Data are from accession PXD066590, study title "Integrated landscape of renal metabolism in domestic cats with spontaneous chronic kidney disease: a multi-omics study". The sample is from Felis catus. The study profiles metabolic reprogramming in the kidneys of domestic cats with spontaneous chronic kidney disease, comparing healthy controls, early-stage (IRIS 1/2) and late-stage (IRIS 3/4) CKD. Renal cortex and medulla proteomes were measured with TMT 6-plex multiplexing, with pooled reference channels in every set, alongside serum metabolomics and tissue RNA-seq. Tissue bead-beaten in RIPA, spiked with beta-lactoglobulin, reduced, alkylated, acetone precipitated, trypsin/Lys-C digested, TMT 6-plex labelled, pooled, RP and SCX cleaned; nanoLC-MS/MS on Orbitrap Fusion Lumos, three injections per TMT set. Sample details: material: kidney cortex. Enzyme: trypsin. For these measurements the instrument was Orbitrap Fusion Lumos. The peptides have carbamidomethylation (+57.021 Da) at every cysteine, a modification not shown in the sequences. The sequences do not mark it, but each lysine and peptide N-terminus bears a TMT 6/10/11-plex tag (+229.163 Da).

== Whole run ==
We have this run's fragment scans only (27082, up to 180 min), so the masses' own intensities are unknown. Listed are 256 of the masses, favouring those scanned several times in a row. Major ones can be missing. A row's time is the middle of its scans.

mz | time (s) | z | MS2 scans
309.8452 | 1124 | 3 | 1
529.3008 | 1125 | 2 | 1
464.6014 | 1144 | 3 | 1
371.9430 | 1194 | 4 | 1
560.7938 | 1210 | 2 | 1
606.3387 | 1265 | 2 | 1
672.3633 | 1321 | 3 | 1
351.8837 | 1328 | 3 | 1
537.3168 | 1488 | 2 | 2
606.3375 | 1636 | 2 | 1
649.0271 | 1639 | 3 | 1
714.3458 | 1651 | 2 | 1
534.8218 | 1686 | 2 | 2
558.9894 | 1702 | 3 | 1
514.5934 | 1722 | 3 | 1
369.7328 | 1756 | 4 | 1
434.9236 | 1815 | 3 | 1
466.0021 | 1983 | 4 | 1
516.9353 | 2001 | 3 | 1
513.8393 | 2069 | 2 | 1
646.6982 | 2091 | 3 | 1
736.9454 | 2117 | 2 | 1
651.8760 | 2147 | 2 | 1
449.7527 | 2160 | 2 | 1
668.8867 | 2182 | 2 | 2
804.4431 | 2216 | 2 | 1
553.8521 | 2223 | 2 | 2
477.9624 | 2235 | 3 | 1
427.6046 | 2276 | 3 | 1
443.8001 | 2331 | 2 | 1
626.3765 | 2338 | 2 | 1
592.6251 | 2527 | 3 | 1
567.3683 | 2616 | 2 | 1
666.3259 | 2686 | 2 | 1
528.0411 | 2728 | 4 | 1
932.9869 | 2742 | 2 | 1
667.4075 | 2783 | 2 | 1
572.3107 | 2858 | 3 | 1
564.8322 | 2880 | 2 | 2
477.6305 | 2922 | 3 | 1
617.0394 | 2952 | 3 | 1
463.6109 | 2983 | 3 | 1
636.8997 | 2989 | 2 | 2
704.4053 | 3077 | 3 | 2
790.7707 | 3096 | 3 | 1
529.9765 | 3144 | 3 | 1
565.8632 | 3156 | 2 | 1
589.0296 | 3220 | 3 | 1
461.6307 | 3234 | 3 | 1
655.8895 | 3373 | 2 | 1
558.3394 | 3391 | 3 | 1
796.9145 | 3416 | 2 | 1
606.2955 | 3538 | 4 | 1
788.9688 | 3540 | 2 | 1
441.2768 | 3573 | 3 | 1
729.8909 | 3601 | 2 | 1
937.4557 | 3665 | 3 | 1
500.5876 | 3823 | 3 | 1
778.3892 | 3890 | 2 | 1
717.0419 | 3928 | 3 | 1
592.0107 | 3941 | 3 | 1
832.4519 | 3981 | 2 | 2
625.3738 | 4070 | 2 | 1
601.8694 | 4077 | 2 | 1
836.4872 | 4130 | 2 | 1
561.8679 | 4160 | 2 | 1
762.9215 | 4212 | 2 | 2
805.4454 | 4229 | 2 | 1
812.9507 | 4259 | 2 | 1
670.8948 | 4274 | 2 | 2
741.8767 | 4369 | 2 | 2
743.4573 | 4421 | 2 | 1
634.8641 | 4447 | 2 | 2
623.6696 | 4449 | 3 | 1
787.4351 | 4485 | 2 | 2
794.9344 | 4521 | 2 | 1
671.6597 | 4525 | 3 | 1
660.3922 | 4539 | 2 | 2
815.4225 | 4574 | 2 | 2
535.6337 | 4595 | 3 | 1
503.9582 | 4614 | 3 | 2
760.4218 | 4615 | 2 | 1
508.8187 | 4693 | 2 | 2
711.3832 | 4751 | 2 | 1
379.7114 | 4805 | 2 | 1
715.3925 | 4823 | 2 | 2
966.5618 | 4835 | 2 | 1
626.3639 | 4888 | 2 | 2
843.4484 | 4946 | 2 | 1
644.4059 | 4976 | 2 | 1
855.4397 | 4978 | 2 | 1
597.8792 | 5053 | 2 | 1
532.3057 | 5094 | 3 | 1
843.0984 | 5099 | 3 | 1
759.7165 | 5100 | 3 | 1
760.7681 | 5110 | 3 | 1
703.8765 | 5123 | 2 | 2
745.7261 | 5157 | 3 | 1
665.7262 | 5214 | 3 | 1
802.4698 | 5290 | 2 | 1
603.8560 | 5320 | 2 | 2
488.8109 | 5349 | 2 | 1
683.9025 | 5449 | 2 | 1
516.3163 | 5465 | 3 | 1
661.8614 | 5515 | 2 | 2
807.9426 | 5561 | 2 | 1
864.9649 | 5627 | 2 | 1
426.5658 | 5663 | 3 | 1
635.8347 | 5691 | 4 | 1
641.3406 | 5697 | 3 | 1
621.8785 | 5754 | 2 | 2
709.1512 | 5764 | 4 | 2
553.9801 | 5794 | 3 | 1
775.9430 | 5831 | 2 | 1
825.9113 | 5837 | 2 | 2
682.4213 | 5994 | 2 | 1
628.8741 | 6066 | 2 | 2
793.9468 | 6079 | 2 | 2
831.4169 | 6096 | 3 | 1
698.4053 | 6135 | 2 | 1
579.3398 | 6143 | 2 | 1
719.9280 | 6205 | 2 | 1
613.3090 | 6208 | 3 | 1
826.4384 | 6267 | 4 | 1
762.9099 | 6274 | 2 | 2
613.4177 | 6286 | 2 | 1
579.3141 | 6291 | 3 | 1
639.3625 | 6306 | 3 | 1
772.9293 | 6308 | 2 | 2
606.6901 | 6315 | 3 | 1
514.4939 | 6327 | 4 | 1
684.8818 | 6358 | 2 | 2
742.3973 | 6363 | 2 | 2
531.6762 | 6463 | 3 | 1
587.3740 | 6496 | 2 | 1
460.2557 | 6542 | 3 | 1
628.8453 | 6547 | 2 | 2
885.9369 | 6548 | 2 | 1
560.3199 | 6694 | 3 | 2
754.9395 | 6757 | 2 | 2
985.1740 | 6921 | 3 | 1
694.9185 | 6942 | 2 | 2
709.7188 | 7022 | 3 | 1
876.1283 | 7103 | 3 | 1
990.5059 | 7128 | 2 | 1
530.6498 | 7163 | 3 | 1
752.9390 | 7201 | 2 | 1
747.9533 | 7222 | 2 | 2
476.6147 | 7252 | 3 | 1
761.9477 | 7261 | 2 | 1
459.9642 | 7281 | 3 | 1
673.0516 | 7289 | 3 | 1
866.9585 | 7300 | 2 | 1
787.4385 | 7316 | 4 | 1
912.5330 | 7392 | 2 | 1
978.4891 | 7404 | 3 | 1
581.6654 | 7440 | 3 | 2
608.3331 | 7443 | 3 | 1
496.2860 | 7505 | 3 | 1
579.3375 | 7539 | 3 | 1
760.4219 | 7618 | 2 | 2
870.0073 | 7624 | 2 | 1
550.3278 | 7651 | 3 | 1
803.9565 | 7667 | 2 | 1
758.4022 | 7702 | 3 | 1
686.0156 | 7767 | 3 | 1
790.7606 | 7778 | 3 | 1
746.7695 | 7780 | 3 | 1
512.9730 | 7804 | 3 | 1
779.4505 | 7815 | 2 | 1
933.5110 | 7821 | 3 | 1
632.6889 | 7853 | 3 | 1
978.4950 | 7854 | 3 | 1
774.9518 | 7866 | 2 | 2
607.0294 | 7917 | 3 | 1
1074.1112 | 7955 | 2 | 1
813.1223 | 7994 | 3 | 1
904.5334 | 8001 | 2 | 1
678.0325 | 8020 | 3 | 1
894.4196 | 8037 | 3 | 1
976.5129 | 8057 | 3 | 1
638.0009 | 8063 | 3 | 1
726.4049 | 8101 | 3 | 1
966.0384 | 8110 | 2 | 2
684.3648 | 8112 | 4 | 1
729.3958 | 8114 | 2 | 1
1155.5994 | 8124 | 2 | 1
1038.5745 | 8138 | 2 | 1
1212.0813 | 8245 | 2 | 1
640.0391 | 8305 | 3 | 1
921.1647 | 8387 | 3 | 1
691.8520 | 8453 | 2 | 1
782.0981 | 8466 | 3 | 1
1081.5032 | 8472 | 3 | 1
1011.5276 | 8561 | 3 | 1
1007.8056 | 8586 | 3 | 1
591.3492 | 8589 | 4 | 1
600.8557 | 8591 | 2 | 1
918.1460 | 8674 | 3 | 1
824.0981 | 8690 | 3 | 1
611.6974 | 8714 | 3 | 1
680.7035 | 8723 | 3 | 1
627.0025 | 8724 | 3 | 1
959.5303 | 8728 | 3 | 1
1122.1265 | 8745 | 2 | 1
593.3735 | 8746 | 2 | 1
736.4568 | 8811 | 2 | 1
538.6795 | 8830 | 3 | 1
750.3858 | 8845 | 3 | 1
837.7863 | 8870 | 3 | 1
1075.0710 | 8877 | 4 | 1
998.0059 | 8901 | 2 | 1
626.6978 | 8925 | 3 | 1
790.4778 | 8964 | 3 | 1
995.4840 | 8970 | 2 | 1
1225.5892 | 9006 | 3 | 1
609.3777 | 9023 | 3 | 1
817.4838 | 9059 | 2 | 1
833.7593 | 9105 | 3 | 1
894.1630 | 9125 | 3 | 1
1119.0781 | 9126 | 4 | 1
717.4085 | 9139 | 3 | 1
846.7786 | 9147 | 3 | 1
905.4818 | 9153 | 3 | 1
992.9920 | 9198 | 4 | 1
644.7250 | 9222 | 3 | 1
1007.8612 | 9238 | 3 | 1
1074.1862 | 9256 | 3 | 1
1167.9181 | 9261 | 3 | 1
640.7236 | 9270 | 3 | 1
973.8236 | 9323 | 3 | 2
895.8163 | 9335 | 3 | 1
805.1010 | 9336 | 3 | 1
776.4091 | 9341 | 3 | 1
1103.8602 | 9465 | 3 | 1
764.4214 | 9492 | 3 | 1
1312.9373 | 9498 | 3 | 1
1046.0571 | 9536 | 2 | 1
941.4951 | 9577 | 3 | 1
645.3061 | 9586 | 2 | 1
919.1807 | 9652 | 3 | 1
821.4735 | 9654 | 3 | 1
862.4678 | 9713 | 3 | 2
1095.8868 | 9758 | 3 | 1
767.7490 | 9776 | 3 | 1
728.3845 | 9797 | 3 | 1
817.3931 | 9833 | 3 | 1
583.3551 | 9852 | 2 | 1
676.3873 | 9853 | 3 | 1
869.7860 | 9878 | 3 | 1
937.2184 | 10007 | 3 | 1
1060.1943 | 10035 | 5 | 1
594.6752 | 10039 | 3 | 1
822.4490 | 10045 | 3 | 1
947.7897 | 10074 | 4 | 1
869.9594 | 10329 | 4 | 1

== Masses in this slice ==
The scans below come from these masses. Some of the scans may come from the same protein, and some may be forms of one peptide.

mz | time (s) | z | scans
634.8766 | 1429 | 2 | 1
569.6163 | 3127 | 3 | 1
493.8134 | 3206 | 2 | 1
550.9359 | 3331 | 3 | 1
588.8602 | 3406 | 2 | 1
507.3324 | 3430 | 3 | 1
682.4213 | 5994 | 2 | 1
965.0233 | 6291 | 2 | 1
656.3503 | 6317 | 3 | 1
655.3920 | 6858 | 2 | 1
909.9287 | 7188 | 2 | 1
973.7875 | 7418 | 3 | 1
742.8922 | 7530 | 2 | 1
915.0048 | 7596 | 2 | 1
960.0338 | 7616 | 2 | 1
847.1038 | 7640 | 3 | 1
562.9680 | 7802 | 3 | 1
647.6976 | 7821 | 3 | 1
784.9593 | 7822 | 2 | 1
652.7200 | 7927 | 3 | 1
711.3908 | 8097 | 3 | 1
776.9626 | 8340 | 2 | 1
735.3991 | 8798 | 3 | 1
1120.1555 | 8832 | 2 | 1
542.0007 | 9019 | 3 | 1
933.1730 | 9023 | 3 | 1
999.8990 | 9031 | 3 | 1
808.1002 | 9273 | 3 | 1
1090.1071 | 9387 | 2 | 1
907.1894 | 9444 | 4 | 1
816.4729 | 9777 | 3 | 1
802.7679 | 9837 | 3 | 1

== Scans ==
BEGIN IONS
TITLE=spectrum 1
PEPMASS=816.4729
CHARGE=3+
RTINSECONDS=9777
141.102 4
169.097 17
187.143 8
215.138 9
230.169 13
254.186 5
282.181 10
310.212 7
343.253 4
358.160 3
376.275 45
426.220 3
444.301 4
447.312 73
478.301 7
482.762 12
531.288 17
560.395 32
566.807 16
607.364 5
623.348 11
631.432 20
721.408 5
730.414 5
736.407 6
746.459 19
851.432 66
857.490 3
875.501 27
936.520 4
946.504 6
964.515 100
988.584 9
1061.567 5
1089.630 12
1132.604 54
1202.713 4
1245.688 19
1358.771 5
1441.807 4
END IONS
Match: ITYEDLPAIITIEDAIAK - almost certain, 99%
From: Xanthine dehydrogenase/oxidase (XDH, Q9MYW6)
Assigned peaks:
PA-CO internal 141.10
PA internal 169.10
IT-CO internal 187.14
IT internal 215.14
cleaved tag 230.17
LPA internal 282.18
b1 343.25
EDL internal 358.16
y1 376.28
b2 444.30
y2 447.31
y3 560.40
b3 607.36
y4 631.43
b4 736.41
y5 746.46
b5 851.43
y6-H2O 857.49
y6 875.50
a6 936.52
b6-H2O 946.50
b6 964.52
y7 988.58
b7 1061.57
y8 1089.63
b8 1132.60
y9 1202.71
b9 1245.69
b10 1358.77
b11-H2O 1441.81

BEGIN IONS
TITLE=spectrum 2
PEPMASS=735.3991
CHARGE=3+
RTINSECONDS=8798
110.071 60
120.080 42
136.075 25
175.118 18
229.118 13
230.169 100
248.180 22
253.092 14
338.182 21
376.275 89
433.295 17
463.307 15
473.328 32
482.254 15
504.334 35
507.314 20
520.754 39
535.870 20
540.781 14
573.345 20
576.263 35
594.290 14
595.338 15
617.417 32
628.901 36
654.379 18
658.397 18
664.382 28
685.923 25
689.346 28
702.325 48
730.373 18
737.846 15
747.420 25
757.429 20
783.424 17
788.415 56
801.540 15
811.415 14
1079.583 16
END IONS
Match: ACDLVHN(+0.98)FTDAIIQK - almost certain, 98%
From: Uncharacterized protein (A0ABI8ALF3)
Assigned peaks:
imm(H) 110.07
imm(F) 120.08
DL internal 229.12
cleaved tag 230.17
HN(+0.98) internal 253.09
y1 376.28
y2 504.33
b7++ 520.75
b3 576.26
b8++ 594.29
y3 617.42
b4 689.35
b10++ 702.33
b11++ 737.85
b5 788.42
y5 801.54

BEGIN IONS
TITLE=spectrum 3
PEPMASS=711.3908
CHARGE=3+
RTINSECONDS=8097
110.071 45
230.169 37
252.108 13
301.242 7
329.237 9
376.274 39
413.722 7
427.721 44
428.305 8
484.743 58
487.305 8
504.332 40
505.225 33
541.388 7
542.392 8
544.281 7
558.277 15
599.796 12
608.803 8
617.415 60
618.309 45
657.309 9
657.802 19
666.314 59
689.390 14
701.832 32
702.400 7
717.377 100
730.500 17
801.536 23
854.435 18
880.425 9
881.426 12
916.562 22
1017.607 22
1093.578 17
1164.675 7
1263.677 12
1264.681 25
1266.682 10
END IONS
Relative to scan 2, this peptide measures about 72.02 Da lighter. Shared peaks include scan 2's y1, y2, y3 and y5. Shifted by that mass, divided by the ion's charge: that scan's b7++ to 484.74 (b6++ here), b8++ to 558.28 (b7++ here), b10++ to 666.31 (b9++ here), b11++ to 701.83 (b10++ here).
Match: CDLVHNFTDAIIQK - almost certain, 99%
From: Uncharacterized protein (A0ABI8ALF3)
Assigned peaks:
imm(H) 110.07
cleaved tag 230.17
HN internal 252.11
y1 376.27
b5++ 427.72
b6++ 484.74
y2-NH3 487.31
y2 504.33
b2 505.23
b7++ 558.28
b8-H2O++ 599.80
b8++ 608.80
y3 617.42
b3 618.31
b9-H2O++ 657.31
b9-NH3++ 657.80
b9++ 666.31
b10++ 701.83
b4 717.38
y4 730.50
y5 801.54
b5 854.44
y6 916.56
y7 1017.61
y8 1164.68

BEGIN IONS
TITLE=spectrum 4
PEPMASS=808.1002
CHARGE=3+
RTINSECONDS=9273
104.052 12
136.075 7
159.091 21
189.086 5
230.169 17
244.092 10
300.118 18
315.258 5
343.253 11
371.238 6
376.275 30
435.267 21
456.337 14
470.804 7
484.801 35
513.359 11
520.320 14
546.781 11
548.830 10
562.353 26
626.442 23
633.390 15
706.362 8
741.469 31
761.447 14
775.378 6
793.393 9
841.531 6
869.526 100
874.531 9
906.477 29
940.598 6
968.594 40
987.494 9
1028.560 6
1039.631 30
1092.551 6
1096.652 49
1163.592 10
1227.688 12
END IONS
Match: TM(+15.99)LDSLWAAGQELQAWK - almost certain, 99%
From: Triokinase/FMN cyclase (TKFC, A0ABI8ABE6)
Assigned peaks:
imm(M) 104.05
imm(W) 159.09
cleaved tag 230.17
y1 376.28
y2 562.35
y3 633.39
b4 706.36
y4 761.45
b5-H2O 775.38
b5 793.39
y5 874.53
b6 906.48
b7-CH4SO 1028.56
b7 1092.55
b8 1163.59

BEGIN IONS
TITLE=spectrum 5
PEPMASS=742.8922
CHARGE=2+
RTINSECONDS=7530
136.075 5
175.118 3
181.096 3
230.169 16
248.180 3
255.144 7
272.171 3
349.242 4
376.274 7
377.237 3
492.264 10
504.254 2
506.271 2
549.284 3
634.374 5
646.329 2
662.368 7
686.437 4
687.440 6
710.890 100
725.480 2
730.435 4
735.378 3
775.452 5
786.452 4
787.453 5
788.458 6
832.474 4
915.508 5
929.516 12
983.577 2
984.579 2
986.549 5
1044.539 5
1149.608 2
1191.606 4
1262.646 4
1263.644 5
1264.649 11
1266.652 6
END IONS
Match: FDGILGM(+15.99)AYPR - almost certain, 99%
From: Cathepsin D (A0ABI7W5T3)
Assigned peaks:
imm(Y) 136.08
y1 175.12
cleaved tag 230.17
y2-NH3 255.14
y2 272.17
a1 349.24
b1 377.24
b2 492.26
y4 506.27
b3 549.28
a4 634.37
y6-CH4SO 646.33
b4 662.37
prec-CH4SO++ 710.89
b5 775.45
b6 832.47
b7-CH4SO 915.51
y9-CH4SO 929.52
b8-CH4SO 986.55
y10-CH4SO 1044.54
b9-CH4SO 1149.61

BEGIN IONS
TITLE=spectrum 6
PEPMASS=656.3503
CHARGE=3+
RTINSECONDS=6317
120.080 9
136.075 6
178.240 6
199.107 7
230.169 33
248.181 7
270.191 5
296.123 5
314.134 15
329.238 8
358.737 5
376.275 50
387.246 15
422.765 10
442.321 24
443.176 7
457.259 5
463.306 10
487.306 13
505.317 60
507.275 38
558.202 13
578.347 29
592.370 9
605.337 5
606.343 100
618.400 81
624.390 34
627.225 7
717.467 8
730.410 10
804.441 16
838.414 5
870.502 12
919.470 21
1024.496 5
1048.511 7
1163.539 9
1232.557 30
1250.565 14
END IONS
Match: YNVPTDEDSVLEK - almost certain, 99%
From: Microtubule-associated protein (MAP4, A0ABI8AQJ9)
Assigned peaks:
imm(Y) 136.08
PT internal 199.11
cleaved tag 230.17
PTD-H2O internal 296.12
PTD internal 314.13
y1 376.28
PTDE internal 443.18
y2-H2O 487.31
y2 505.32
b2 507.28
PTDED internal 558.20
a3 578.35
b3 606.34
y3 618.40
y4 717.47
b5 804.44
b6 919.47
b7 1048.51
b8 1163.54
b9-H2O 1232.56
b9 1250.57

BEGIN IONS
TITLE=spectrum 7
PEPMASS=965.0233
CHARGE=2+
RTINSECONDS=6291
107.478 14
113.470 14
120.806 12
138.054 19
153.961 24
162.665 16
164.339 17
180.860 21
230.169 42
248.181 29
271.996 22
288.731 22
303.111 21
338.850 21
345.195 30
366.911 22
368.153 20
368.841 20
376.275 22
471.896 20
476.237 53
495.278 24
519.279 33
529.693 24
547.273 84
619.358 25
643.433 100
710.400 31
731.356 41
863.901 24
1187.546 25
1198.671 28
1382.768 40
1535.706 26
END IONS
Match: DMAPSPETEVPLGK - almost certain, 99%
From: Microtubule-associated protein (MAP4, A0ABI8AQJ9)
Assigned peaks:
cleaved tag 230.17
b1 345.20
y1 376.28
b2 476.24
a3 519.28
b3 547.27
y4 643.43
b5 731.36
b9 1187.55
y11 1382.77

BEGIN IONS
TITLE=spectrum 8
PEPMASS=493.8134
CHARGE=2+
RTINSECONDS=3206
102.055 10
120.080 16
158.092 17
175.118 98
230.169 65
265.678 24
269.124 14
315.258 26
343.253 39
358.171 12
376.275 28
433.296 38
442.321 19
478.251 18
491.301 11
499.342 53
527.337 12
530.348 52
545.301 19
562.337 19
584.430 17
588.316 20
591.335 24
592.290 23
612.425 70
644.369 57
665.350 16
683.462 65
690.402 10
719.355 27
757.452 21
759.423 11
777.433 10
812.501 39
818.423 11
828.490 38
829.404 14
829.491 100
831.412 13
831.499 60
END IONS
Match: IVGLAER - almost certain, 99%
From: Acyl-CoA dehydrogenase family member 11 (ACAD11, A0ABI8A4X9)
Assigned peaks:
imm(E) 102.06
y1-NH3 158.09
y1 175.12
cleaved tag 230.17
a1 315.26
b1 343.25
y3-NH3 358.17
b2 442.32
b3 499.34
y5 545.30
a4 584.43
b4 612.43
y6 644.37
b5 683.46
b6 812.50

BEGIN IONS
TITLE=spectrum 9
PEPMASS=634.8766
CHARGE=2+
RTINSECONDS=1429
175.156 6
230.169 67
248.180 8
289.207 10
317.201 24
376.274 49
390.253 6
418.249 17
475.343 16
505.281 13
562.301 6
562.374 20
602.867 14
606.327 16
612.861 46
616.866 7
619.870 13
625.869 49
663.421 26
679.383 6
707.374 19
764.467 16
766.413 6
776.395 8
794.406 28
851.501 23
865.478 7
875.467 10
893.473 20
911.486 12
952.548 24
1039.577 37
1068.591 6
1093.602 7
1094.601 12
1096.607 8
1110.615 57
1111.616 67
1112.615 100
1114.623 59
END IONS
Match: STSTTSVK - almost certain, 99%
From: Microtubule-associated protein (MAP4, A0ABI8AQJ9)
Assigned peaks:
cleaved tag 230.17
a1 289.21
b1 317.20
y1 376.27
a2 390.25
b2 418.25
y2 475.34
b3 505.28
y3 562.37
b4 606.33
prec-H2O++ 625.87
y4 663.42
a5 679.38
b5 707.37
y5 764.47
a6 766.41
b6-H2O 776.40
b6 794.41
y6 851.50
a7 865.48
b7-H2O 875.47
b7 893.47
y7 952.55

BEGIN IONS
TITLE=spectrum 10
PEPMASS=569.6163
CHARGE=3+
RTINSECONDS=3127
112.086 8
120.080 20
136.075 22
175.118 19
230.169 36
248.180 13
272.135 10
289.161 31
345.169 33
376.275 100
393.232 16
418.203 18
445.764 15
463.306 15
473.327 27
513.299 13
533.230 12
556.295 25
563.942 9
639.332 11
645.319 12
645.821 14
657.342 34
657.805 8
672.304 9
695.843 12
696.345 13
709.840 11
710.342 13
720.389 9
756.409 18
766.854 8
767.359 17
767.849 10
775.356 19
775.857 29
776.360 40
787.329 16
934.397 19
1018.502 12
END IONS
Match: YYTVFDRDENR - almost certain, 99%
From: Cathepsin D (A0ABI7W5T3)
Assigned peaks:
imm(R-NH3) 112.09
imm(F) 120.08
imm(Y) 136.08
y1 175.12
cleaved tag 230.17
y2-NH3 272.14
y2 289.16
y5++ 345.17
b1 393.23
y3 418.20
y4 533.23
b2 556.30
prec-NH3+++ 563.94
b3-H2O 639.33
b8++ 645.32
b8++ iso1 645.82
b3 657.34
y10++ 657.81
y5-NH3 672.30
b9++ 709.84
b9++ iso1 710.34
b4 756.41
b10++ 766.85
y6-NH3 787.33
y7-NH3 934.40
b6 1018.50

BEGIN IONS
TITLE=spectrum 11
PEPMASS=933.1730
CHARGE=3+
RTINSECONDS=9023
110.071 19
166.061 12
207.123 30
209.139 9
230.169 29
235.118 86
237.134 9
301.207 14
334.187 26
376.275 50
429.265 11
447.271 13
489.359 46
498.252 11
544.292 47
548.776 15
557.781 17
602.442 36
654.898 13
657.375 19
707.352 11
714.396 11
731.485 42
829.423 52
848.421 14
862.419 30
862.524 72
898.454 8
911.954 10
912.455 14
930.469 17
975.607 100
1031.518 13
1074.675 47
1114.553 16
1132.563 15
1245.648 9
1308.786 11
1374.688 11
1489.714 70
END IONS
Match: AQDLGDTTTLEDPHVIMEILK - almost certain, 99%
From: Acetyl-coenzyme A synthetase (ACSS1, A0ABI7VY41)
Assigned peaks:
imm(H) 110.07
PH-CO internal 207.12
HV-CO internal 209.14
cleaved tag 230.17
PH internal 235.12
HV internal 237.13
b1 301.21
PHV internal 334.19
y1 376.28
b2 429.27
PHVI internal 447.27
y2 489.36
b3 544.29
y3 602.44
y9++ 654.90
b4 657.38
PHVIME internal 707.35
b5 714.40
y4 731.49
b6 829.42
b14++ 862.42
y5 862.52
b15++ 911.95
b7-H2O 912.46
b7 930.47
y6 975.61
b8 1031.52
y7 1074.68
b9-H2O 1114.55
b9 1132.56
b10 1245.65
y9 1308.79
b11 1374.69
b12 1489.71

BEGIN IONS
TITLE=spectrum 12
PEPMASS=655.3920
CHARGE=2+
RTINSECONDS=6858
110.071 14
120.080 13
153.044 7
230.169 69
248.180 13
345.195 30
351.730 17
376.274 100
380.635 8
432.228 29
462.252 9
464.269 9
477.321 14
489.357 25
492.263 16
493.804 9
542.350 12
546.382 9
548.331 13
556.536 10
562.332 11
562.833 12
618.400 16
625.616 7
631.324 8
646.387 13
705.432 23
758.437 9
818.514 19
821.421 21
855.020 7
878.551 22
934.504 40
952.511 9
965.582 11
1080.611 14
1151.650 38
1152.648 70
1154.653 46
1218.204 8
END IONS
Match: DFLSEIK - almost certain, 99%
From: Olfactory receptor (OR8S1, A0ABI8AIX0)
Assigned peaks:
imm(F) 120.08
cleaved tag 230.17
b1 345.20
y1 376.27
a2 464.27
y2 489.36
b2 492.26
y3 618.40
prec-H2O++ 646.39
y4 705.43
y5 818.51
b5 821.42
b6 934.50
y6 965.58

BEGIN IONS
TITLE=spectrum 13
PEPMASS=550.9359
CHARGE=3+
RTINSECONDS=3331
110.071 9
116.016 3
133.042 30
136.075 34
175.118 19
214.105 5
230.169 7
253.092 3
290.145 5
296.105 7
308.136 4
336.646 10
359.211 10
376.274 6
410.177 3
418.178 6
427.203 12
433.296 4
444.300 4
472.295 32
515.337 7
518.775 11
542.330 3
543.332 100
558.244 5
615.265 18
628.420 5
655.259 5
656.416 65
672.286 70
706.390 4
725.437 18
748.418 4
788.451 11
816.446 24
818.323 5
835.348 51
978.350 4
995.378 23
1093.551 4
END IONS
Match: ELALCYGGMHDR - almost certain, 99%
From: Xanthine dehydrogenase/oxidase (XDH, Q9MYW6)
Assigned peaks:
imm(H) 110.07
imm(C(cam)) 133.04
imm(Y) 136.08
y1 175.12
y3++ 214.11
cleaved tag 230.17
HD internal 253.09
y2 290.15
y5++ 308.14
y6++ 336.65
b1 359.21
y3-NH3 410.18
y7++ 418.18
y3 427.20
a2 444.30
b2 472.30
a3 515.34
b3 543.33
y4 558.24
y5 615.27
a4 628.42
y6-NH3 655.26
b4 656.42
y6 672.29
a5 788.45
b5 816.45
y7-NH3 818.32
y7 835.35
y8-NH3 978.35
y8 995.38
b8 1093.55

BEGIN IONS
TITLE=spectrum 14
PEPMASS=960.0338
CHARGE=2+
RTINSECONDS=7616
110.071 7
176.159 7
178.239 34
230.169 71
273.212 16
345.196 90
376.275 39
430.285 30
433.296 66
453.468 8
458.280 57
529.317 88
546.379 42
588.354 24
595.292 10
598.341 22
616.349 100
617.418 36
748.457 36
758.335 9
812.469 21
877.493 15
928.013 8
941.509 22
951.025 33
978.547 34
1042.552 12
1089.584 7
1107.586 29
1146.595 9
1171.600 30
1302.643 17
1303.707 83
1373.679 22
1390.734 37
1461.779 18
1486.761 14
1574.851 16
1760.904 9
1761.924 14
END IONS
Match: DLASPVETEMALGK - almost certain, 99%
From: Microtubule-associated protein (MAP4, A0ABI8AQJ9)
Assigned peaks:
cleaved tag 230.17
b1 345.20
y1 376.28
a2 430.29
y2 433.30
b2 458.28
b3 529.32
y3 546.38
a4 588.35
b4-H2O 598.34
b4 616.35
y4 617.42
y5 748.46
b6 812.47
y6 877.49
b7 941.51
prec-H2O++ 951.03
y7 978.55
b8 1042.55
y8-H2O 1089.58
y8 1107.59
b9 1171.60
b10 1302.64
y10 1303.71
b11 1373.68
y11 1390.73
y12 1461.78
b12 1486.76
y13 1574.85

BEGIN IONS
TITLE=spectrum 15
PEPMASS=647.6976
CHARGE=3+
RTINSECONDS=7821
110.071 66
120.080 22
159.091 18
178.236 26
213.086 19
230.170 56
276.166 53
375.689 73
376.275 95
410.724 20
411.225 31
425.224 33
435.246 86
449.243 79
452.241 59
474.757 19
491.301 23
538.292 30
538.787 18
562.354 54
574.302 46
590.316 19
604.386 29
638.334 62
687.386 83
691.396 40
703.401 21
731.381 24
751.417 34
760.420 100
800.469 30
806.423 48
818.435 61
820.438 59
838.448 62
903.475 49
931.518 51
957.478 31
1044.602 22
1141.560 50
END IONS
Match: VTCIGHIIGAVVTDTR - highly likely, 90%
From: Xanthine dehydrogenase/oxidase (XDH, Q9MYW6)
Assigned peaks:
imm(H) 110.07
cleaved tag 230.17
y2 276.17
b6++ 449.24
b3 590.32
b4 703.40
b5 760.42
y8 818.44
y9 931.52
y10 1044.60

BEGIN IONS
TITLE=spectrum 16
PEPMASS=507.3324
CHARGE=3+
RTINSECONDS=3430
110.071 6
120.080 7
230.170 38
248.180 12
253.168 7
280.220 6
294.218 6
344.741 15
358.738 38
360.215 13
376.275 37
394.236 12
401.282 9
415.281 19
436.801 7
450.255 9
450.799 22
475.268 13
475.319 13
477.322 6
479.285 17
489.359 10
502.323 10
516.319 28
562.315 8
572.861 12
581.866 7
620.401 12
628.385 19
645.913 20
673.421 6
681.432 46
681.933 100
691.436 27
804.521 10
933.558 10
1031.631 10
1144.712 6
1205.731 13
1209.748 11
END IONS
Match: KEIAMIK - almost certain, 99%
From: Acyl-CoA dehydrogenase family member 11 (ACAD11, A0ABI8A4X9)
Assigned peaks:
cleaved tag 230.17
b1++ 294.22
b2++ 358.74
y1 376.28
b3++ 415.28
b4++ 450.80
y2 489.36
b5++ 516.32
b6++ 572.86
y3 620.40
y4-H2O 673.42
y4 691.44
y5 804.52
y6 933.56
b5 1031.63
b6 1144.71

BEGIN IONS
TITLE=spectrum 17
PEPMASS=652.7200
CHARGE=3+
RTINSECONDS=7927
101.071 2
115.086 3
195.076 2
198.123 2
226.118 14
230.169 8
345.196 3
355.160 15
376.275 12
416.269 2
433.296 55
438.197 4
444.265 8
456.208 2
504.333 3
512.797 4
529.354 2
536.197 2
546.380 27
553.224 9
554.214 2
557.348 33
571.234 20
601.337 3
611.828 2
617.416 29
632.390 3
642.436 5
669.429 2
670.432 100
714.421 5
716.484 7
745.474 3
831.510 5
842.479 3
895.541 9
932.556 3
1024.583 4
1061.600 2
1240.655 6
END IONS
Match: DVLLPQETDVALGK - almost certain, 99%
From: Microtubule-associated protein (MAP4, A0ABI8AQJ9)
Assigned peaks:
imm(Q) 101.07
PQ-CO internal 198.12
PQ internal 226.12
cleaved tag 230.17
b1 345.20
PQE internal 355.16
y1 376.28
y2 433.30
b2 444.27
PQET internal 456.21
a3 529.35
y3 546.38
b3 557.35
PQETD internal 571.23
y4 617.42
a4 642.44
b4 670.43
y5 716.48
y6 831.51
b6 895.54
y7 932.56
b7 1024.58
y8 1061.60
b9 1240.66

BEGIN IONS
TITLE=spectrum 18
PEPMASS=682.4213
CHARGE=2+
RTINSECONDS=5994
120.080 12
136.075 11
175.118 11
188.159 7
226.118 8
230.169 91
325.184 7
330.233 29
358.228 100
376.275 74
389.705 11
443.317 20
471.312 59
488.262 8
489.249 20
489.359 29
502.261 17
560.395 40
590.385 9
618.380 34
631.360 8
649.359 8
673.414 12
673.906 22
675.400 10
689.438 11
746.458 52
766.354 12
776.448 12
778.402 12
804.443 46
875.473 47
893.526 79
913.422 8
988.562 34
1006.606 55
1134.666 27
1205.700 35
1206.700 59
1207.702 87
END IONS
Match: QIFGEAIK - almost certain, 99%
From: Cathepsin D (A0ABI7W5T3)
Assigned peaks:
imm(F) 120.08
cleaved tag 230.17
a1 330.23
b1 358.23
y1 376.28
a2 443.32
b2 471.31
y2 489.36
y3 560.40
a3 590.39
b3 618.38
prec-H2O++ 673.41
prec-NH3++ 673.91
b4 675.40
y4 689.44
y5 746.46
a5 776.45
b5 804.44
b6 875.47
y6 893.53
b7 988.56
y7 1006.61

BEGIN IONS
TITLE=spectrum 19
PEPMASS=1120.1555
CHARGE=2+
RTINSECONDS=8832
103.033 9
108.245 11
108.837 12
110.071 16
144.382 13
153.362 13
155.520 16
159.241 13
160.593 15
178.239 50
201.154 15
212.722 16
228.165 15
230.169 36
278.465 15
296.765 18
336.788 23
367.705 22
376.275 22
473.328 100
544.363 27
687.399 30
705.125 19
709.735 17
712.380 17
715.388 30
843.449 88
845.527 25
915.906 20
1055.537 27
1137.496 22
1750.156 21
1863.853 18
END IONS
Match: GNSGGIQPDLLISLTAPK - highly likely, 90%
From: NAD(P)H-hydrate epimerase (NAXE, A0ABI7X5R1)
Assigned peaks:
cleaved tag 230.17
y1 376.28
y2 473.33
y3 544.36
a6 687.40
b6 715.39
b7 843.45
y6 845.53
b9 1055.54

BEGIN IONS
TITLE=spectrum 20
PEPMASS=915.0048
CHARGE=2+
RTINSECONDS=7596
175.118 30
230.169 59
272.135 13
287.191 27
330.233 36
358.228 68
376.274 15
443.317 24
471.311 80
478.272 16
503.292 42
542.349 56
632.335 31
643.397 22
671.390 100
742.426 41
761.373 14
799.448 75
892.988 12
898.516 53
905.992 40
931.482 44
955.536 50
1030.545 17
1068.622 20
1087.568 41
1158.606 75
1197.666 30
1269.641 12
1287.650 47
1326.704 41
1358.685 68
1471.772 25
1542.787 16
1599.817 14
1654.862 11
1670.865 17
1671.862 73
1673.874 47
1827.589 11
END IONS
Match: GALAEAGVGLEEITNR - almost certain, 99%
From: Triokinase/FMN cyclase (TKFC, A0ABI8ABE6)
Assigned peaks:
y1 175.12
cleaved tag 230.17
y2-NH3 272.14
b1 287.19
a2 330.23
b2 358.23
a3 443.32
b3 471.31
y4 503.29
b4 542.35
y5 632.34
a5 643.40
b5 671.39
b6 742.43
y6 761.37
b7 799.45
b8 898.52
prec-H2O++ 905.99
y8 931.48
b9 955.54
y9 1030.55
b10 1068.62
y10 1087.57
y11 1158.61
b11 1197.67
y12-H2O 1269.64
y12 1287.65
b12 1326.70
y13 1358.69
y14 1471.77

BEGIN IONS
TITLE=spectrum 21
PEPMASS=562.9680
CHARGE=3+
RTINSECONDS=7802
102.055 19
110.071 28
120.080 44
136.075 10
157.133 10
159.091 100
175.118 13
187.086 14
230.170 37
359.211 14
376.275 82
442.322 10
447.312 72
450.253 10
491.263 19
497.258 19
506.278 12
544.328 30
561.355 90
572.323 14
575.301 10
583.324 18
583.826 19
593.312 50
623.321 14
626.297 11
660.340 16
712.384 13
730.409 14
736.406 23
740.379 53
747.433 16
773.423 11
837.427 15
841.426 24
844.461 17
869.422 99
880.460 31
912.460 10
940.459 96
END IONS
Match: EFSFEAWNAK - almost certain, 99%
From: General transcription factor IIi (GTF2I, A0ABI7YDT9)
Assigned peaks:
imm(E) 102.06
imm(F) 120.08
imm(W) 159.09
cleaved tag 230.17
b1 359.21
y1 376.28
y2 447.31
b2 506.28
y3-NH3 544.33
y3 561.36
b3-H2O 575.30
b3 593.31
a4 712.38
y4-NH3 730.41
b4 740.38
y4 747.43
a5 841.43
b5 869.42
a6 912.46
b6 940.46

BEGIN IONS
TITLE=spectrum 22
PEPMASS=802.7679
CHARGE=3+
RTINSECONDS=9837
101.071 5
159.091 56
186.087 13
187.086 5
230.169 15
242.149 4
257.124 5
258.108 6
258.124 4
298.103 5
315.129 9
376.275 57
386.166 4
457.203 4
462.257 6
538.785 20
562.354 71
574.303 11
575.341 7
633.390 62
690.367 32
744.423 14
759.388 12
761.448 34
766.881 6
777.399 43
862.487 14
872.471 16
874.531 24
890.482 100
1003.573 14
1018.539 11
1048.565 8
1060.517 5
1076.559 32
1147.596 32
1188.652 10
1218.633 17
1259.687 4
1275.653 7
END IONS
Compared with scan 4, this peptide measures about 16.00 Da lighter. Shared peaks include that scan's y1, y2, y3, y4 and y5. Shifted by that mass: that scan's b4 to 690.37, b5 to 777.40, b6 to 890.48, b7 to 1076.56, b8 to 1147.60.
Match: TMLDSLWAAGQELQAWK - almost certain, 99%
From: Triokinase/FMN cyclase (TKFC, A0ABI8ABE6)
Assigned peaks:
imm(Q) 101.07
imm(W) 159.09
GQ internal 186.09
cleaved tag 230.17
LQ internal 242.15
AGQ internal 257.12
QE internal 258.11
WA internal 258.12
GQE internal 315.13
y1 376.28
AGQE internal 386.17
b2 462.26
y2 562.35
b3 575.34
y3 633.39
b4 690.37
y4-NH3 744.42
b5-H2O 759.39
y4 761.45
b5 777.40
a6 862.49
b6-H2O 872.47
y5 874.53
b6 890.48
y6 1003.57
a7 1048.57
b7 1076.56
b8 1147.60
y8 1188.65
b9 1218.63
y9 1259.69
b10 1275.65

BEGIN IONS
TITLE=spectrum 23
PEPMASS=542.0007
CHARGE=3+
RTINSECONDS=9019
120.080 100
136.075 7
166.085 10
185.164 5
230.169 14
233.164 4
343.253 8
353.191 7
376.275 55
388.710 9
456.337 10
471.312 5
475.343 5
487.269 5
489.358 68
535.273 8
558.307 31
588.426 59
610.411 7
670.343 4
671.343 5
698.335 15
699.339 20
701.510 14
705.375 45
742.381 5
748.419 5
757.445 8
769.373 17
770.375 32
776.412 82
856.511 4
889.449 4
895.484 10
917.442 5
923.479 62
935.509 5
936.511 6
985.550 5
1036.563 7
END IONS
Match: GEAAFAFIVLK - almost certain, 99%
From: Acetyl-coenzyme A synthetase (ACSS1, A0ABI7VY41)
Assigned peaks:
imm(F) 120.08
cleaved tag 230.17
y1 376.28
b3 487.27
y2 489.36
b4 558.31
y3 588.43
y4 701.51
b5 705.38
a6 748.42
b6 776.41
a7 895.48
b7 923.48
b8 1036.56

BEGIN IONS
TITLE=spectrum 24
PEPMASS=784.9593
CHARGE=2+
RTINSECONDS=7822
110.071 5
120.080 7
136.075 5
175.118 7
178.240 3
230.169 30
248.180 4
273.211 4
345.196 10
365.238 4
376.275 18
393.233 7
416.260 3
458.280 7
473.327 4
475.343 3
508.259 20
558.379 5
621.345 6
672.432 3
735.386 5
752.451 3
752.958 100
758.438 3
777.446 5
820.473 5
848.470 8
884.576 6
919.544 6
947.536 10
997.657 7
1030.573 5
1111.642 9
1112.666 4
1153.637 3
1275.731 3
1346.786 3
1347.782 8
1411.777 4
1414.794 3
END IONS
Match: YDLGGLVM(+15.99)VK - almost certain, 99%
From: Nicotinate-nucleotide pyrophosphorylase [carboxylating] (QPRT, A0ABI8AAB2)
Assigned peaks:
imm(Y) 136.08
cleaved tag 230.17
a1 365.24
y1 376.28
b1 393.23
y2 475.34
b2 508.26
y3-CH4SO 558.38
b3 621.35
b5 735.39
prec-CH4SO++ 752.96
a6 820.47
b6 848.47
y7-CH4SO 884.58
a7 919.54
b7 947.54
y8-CH4SO 997.66
b8-CH4SO 1030.57

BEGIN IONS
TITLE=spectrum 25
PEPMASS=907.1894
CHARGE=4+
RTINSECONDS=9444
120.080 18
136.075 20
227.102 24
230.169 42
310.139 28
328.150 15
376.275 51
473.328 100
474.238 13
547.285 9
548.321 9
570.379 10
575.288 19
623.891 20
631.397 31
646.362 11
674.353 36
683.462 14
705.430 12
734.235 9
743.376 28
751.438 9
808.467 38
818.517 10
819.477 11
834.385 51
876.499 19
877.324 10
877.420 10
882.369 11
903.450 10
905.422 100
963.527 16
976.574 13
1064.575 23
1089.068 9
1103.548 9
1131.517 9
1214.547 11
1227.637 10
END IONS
Match: EDTVCAPETMSSEDMLFLLYTSGSTGTPK - almost certain, 99%
From: Acetyl-coenzyme A synthetase (ACSS1, A0ABI7VY41)
Assigned peaks:
imm(F) 120.08
imm(Y) 136.08
PE internal 227.10
cleaved tag 230.17
PET-H2O internal 310.14
PET internal 328.15
y1 376.28
y2 473.33
b2 474.24
a3 547.29
b3 575.29
y4 631.40
a4 646.36
b4 674.35
y6 819.48
b5 834.39
y7 876.50
b6 905.42
y8 963.53
y9 1064.58
b8 1131.52
b9-H2O 1214.55
y10 1227.64

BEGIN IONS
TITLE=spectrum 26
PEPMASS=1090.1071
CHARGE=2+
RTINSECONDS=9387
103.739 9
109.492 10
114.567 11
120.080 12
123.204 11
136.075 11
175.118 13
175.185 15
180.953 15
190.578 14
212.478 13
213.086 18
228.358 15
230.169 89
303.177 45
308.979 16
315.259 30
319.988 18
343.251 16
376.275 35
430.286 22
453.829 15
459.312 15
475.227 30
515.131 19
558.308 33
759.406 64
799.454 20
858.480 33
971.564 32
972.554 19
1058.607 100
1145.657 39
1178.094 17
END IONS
Match: ISVDDVLPVFDNLM(+15.99)K - highly likely, 90%
From: Cathepsin D (A0ABI7W5T3)
Assigned peaks:
imm(F) 120.08
cleaved tag 230.17
a1 315.26
b1 343.25
y1 376.28
b2 430.29
y2-CH4SO 459.31
b5 759.41
b6 858.48
b7 971.56

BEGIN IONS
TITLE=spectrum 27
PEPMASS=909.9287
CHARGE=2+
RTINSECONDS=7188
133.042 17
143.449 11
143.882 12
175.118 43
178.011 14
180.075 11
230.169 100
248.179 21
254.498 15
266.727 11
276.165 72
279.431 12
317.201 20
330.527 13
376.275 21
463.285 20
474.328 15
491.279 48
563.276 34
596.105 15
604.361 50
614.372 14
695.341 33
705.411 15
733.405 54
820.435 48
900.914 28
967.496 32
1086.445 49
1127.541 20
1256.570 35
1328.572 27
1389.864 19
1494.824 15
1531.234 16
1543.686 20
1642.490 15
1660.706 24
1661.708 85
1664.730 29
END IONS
Match: GGFLESFCESAETR - almost certain, 99%
From: Tubulin-specific chaperone D (TBCD, A0ABI7WK70)
Assigned peaks:
imm(C(cam)) 133.04
y1 175.12
cleaved tag 230.17
y2 276.17
a3 463.29
b3 491.28
y5 563.28
b4 604.36
a5 705.41
b5 733.41
b6 820.44
prec-H2O++ 900.91
b7 967.50
y9 1086.45
b8 1127.54
b9 1256.57
y11 1328.57
b12 1543.69

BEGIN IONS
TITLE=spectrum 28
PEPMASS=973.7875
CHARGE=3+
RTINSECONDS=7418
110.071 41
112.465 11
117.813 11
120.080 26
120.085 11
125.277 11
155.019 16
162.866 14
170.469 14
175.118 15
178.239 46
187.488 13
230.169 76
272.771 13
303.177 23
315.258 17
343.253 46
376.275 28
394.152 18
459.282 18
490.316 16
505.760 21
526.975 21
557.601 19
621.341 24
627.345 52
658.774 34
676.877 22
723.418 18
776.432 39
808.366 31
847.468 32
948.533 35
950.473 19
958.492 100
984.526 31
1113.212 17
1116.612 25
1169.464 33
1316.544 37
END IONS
Match: SCTTESCNFVLAM(+15.99)VDPTQTVEQR picked at isotope +1 - highly likely, 90%
From: Carnitine palmitoyltransferase 1A (A0ABI8ASE5)
Assigned peaks:
imm(F) 120.08
y1 175.12
cleaved tag 230.17
y2 303.18
b5 808.37
y8 958.49
b8 1169.46
b9 1316.54

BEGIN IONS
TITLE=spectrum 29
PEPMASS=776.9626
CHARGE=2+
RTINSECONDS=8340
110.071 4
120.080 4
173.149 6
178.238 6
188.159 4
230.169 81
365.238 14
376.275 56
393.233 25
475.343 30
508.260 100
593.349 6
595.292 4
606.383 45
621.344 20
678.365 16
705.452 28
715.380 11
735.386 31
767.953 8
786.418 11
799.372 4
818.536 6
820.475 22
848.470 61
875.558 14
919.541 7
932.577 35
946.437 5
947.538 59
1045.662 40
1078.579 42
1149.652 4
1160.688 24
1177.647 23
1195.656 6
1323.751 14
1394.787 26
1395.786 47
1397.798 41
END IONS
Compared with scan 24, this peptide measures about 15.99 Da lighter. The peaks in common include that scan's b1, b2, b3, b5, b6, b7, y1 and y2.
Match: YDLGGLVMVK - almost certain, 99%
From: Nicotinate-nucleotide pyrophosphorylase [carboxylating] (QPRT, A0ABI8AAB2)
Assigned peaks:
cleaved tag 230.17
a1 365.24
y1 376.28
b1 393.23
y2 475.34
b2 508.26
a3 593.35
y3 606.38
b3 621.34
b4 678.37
y4 705.45
b5 735.39
prec-H2O++ 767.95
y5 818.54
a6 820.48
b6 848.47
y6 875.56
a7 919.54
y7 932.58
b7 947.54
y8 1045.66
b8 1078.58
a9 1149.65
y9 1160.69
b9 1177.65

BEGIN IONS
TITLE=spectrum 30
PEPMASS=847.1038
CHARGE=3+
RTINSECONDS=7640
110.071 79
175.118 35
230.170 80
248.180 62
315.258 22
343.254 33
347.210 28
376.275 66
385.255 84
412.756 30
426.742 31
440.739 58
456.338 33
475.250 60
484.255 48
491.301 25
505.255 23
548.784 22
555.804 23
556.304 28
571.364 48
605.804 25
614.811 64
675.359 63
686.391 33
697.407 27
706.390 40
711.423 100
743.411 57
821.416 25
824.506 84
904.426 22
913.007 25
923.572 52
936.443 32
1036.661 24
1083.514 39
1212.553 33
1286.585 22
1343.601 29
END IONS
Match: SPPTVLVICGPGNNGGDGLVCAR - highly likely, 90%
From: NAD(P)H-hydrate epimerase (NAXE, A0ABI7X5R1)
Assigned peaks:
y1 175.12
cleaved tag 230.17
y4 505.26
y6 675.36
b5 711.42
b6 824.51
y9 904.43
b7 923.57
b8 1036.66
y13 1286.59
y14 1343.60

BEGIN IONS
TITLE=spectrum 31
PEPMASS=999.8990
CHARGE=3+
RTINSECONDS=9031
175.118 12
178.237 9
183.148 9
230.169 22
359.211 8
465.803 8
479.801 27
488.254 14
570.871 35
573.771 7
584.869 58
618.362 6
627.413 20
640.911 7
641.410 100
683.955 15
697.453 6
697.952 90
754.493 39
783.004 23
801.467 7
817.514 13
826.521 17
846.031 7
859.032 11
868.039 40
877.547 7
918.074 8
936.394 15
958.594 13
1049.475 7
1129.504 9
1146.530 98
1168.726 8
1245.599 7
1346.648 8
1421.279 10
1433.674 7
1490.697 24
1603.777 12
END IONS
Match: EEIKPILLLGSTVPLCSAQWER - almost certain, 99%
From: Carnitine palmitoyltransferase 1A (A0ABI8ASE5)
Assigned peaks:
y1 175.12
cleaved tag 230.17
b1 359.21
b4++ 479.80
b2 488.25
y9++ 573.77
b6++ 584.87
b7++ 641.41
b8++ 697.95
b9++ 754.49
b10++ 783.00
b11-H2O++ 817.51
b11++ 826.52
b12-H2O++ 868.04
y7 936.39
b4 958.59
y8 1049.48
y9-NH3 1129.50
y9 1146.53
b6 1168.73
y10 1245.60
y11 1346.65
y12 1433.67
y13 1490.70
y14 1603.78

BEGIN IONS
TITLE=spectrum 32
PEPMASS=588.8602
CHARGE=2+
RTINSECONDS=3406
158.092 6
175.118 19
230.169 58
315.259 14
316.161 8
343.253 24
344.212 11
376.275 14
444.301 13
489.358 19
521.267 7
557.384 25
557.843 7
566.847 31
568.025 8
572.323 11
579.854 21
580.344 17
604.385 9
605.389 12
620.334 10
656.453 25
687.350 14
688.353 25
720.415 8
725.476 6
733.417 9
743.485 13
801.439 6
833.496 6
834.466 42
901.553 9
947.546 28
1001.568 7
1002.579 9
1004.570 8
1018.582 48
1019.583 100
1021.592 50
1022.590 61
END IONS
Match: LTIVSTGTR - almost certain, 99%
From: Xanthine dehydrogenase/oxidase (XDH, Q9MYW6)
Assigned peaks:
y1-NH3 158.09
y1 175.12
cleaved tag 230.17
a1 315.26
y3-NH3 316.16
b1 343.25
b2 444.30
y5 521.27
b3 557.38
prec-H2O++ 579.85
prec-NH3++ 580.34
y6 620.33
b4 656.45
b5-H2O 725.48
y7 733.42
b5 743.49
y8 834.47
b7 901.55

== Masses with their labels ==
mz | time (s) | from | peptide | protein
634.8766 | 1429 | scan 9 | STSTTSVK | MAP4
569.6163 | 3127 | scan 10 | YYTVFDRDENR | Cathepsin D (A0ABI7W5T3)
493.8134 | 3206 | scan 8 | IVGLAER | ACAD11
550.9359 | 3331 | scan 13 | ELALCYGGMHDR | XDH
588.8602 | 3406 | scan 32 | LTIVSTGTR | XDH
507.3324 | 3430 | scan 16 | KEIAMIK | ACAD11
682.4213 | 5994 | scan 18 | QIFGEAIK | Cathepsin D (A0ABI7W5T3)
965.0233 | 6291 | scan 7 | DMAPSPETEVPLGK | MAP4
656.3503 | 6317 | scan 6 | YNVPTDEDSVLEK | MAP4
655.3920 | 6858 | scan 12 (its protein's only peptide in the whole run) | DFLSEIK | OR8S1 (rests on one peptide)
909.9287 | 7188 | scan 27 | GGFLESFCESAETR | TBCD
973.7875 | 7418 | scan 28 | SCTTESCNFVLAM(+15.99)VDPTQTVEQR picked at isotope +1 | Carnitine palmitoyltransferase 1A (A0ABI8ASE5)
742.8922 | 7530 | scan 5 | FDGILGM(+15.99)AYPR | Cathepsin D (A0ABI7W5T3)
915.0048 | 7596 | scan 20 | GALAEAGVGLEEITNR | TKFC
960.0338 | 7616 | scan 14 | DLASPVETEMALGK | MAP4
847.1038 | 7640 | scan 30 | SPPTVLVICGPGNNGGDGLVCAR | NAXE
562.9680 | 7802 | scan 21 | EFSFEAWNAK | GTF2I
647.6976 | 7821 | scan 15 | VTCIGHIIGAVVTDTR | XDH
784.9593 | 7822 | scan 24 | YDLGGLVM(+15.99)VK | QPRT
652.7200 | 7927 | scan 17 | DVLLPQETDVALGK | MAP4
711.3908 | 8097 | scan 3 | CDLVHNFTDAIIQK | Uncharacterized protein (A0ABI8ALF3)
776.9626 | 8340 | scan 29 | YDLGGLVMVK | QPRT
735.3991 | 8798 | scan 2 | ACDLVHN(+0.98)FTDAIIQK | Uncharacterized protein (A0ABI8ALF3)
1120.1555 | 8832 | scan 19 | GNSGGIQPDLLISLTAPK | NAXE
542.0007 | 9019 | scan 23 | GEAAFAFIVLK | ACSS1
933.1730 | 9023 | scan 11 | AQDLGDTTTLEDPHVIMEILK | ACSS1
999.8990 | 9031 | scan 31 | EEIKPILLLGSTVPLCSAQWER | Carnitine palmitoyltransferase 1A (A0ABI8ASE5)
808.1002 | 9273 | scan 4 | TM(+15.99)LDSLWAAGQELQAWK | TKFC
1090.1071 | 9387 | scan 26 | ISVDDVLPVFDNLM(+15.99)K | Cathepsin D (A0ABI7W5T3)
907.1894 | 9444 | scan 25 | EDTVCAPETMSSEDMLFLLYTSGSTGTPK | ACSS1
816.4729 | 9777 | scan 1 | ITYEDLPAIITIEDAIAK | XDH
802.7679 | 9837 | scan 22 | TMLDSLWAAGQELQAWK | TKFC

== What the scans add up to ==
- Scans 1, 13, 15 and 32: 4 peptides of Xanthine dehydrogenase/oxidase (XDH, Q9MYW6). These scans cover residues 370-378, 449-460, 659-674 and 686-703 of its 1331 residues.
- Scans 2 and 3: 2 peptides of Uncharacterized protein (A0ABI8ALF3). These scans cover residues 86-100 of its 318 residues.
- Scans 4, 20 and 22: 2 peptides of Triokinase/FMN cyclase (TKFC, A0ABI8ABE6). These scans cover residues 165-180 and 494-510 of its 578 residues.
- Scans 5, 10, 18 and 26: 4 peptides of Cathepsin D (A0ABI7W5T3). These scans cover residues 174-181, 192-217 and 390-400 of its 409 residues.
- Scans 6, 7, 9, 14 and 17: 5 peptides of Microtubule-associated protein (MAP4, A0ABI8AQJ9). These scans cover residues 468-509, 618-630 and 1970-1977 of its 2258 residues.
- Scans 8 and 16: 2 peptides of Acyl-CoA dehydrogenase family member 11 (ACAD11, A0ABI8A4X9). These scans cover residues 640-646 and 706-712 of its 781 residues.
- Scans 11, 23 and 25: 3 peptides of Acetyl-coenzyme A synthetase (ACSS1, A0ABI7VY41). These scans cover residues 337-365, 652-662 and 719-739 of its 752 residues.
- Scans 19 and 30: 2 peptides of NAD(P)H-hydrate epimerase (NAXE, A0ABI7X5R1). These scans cover residues 220-242 and 341-358 of its 401 residues.
- Scans 28 and 31: 2 peptides of Carnitine palmitoyltransferase 1A (A0ABI8ASE5). These scans cover residues 371-392 and 689-711 of its 855 residues.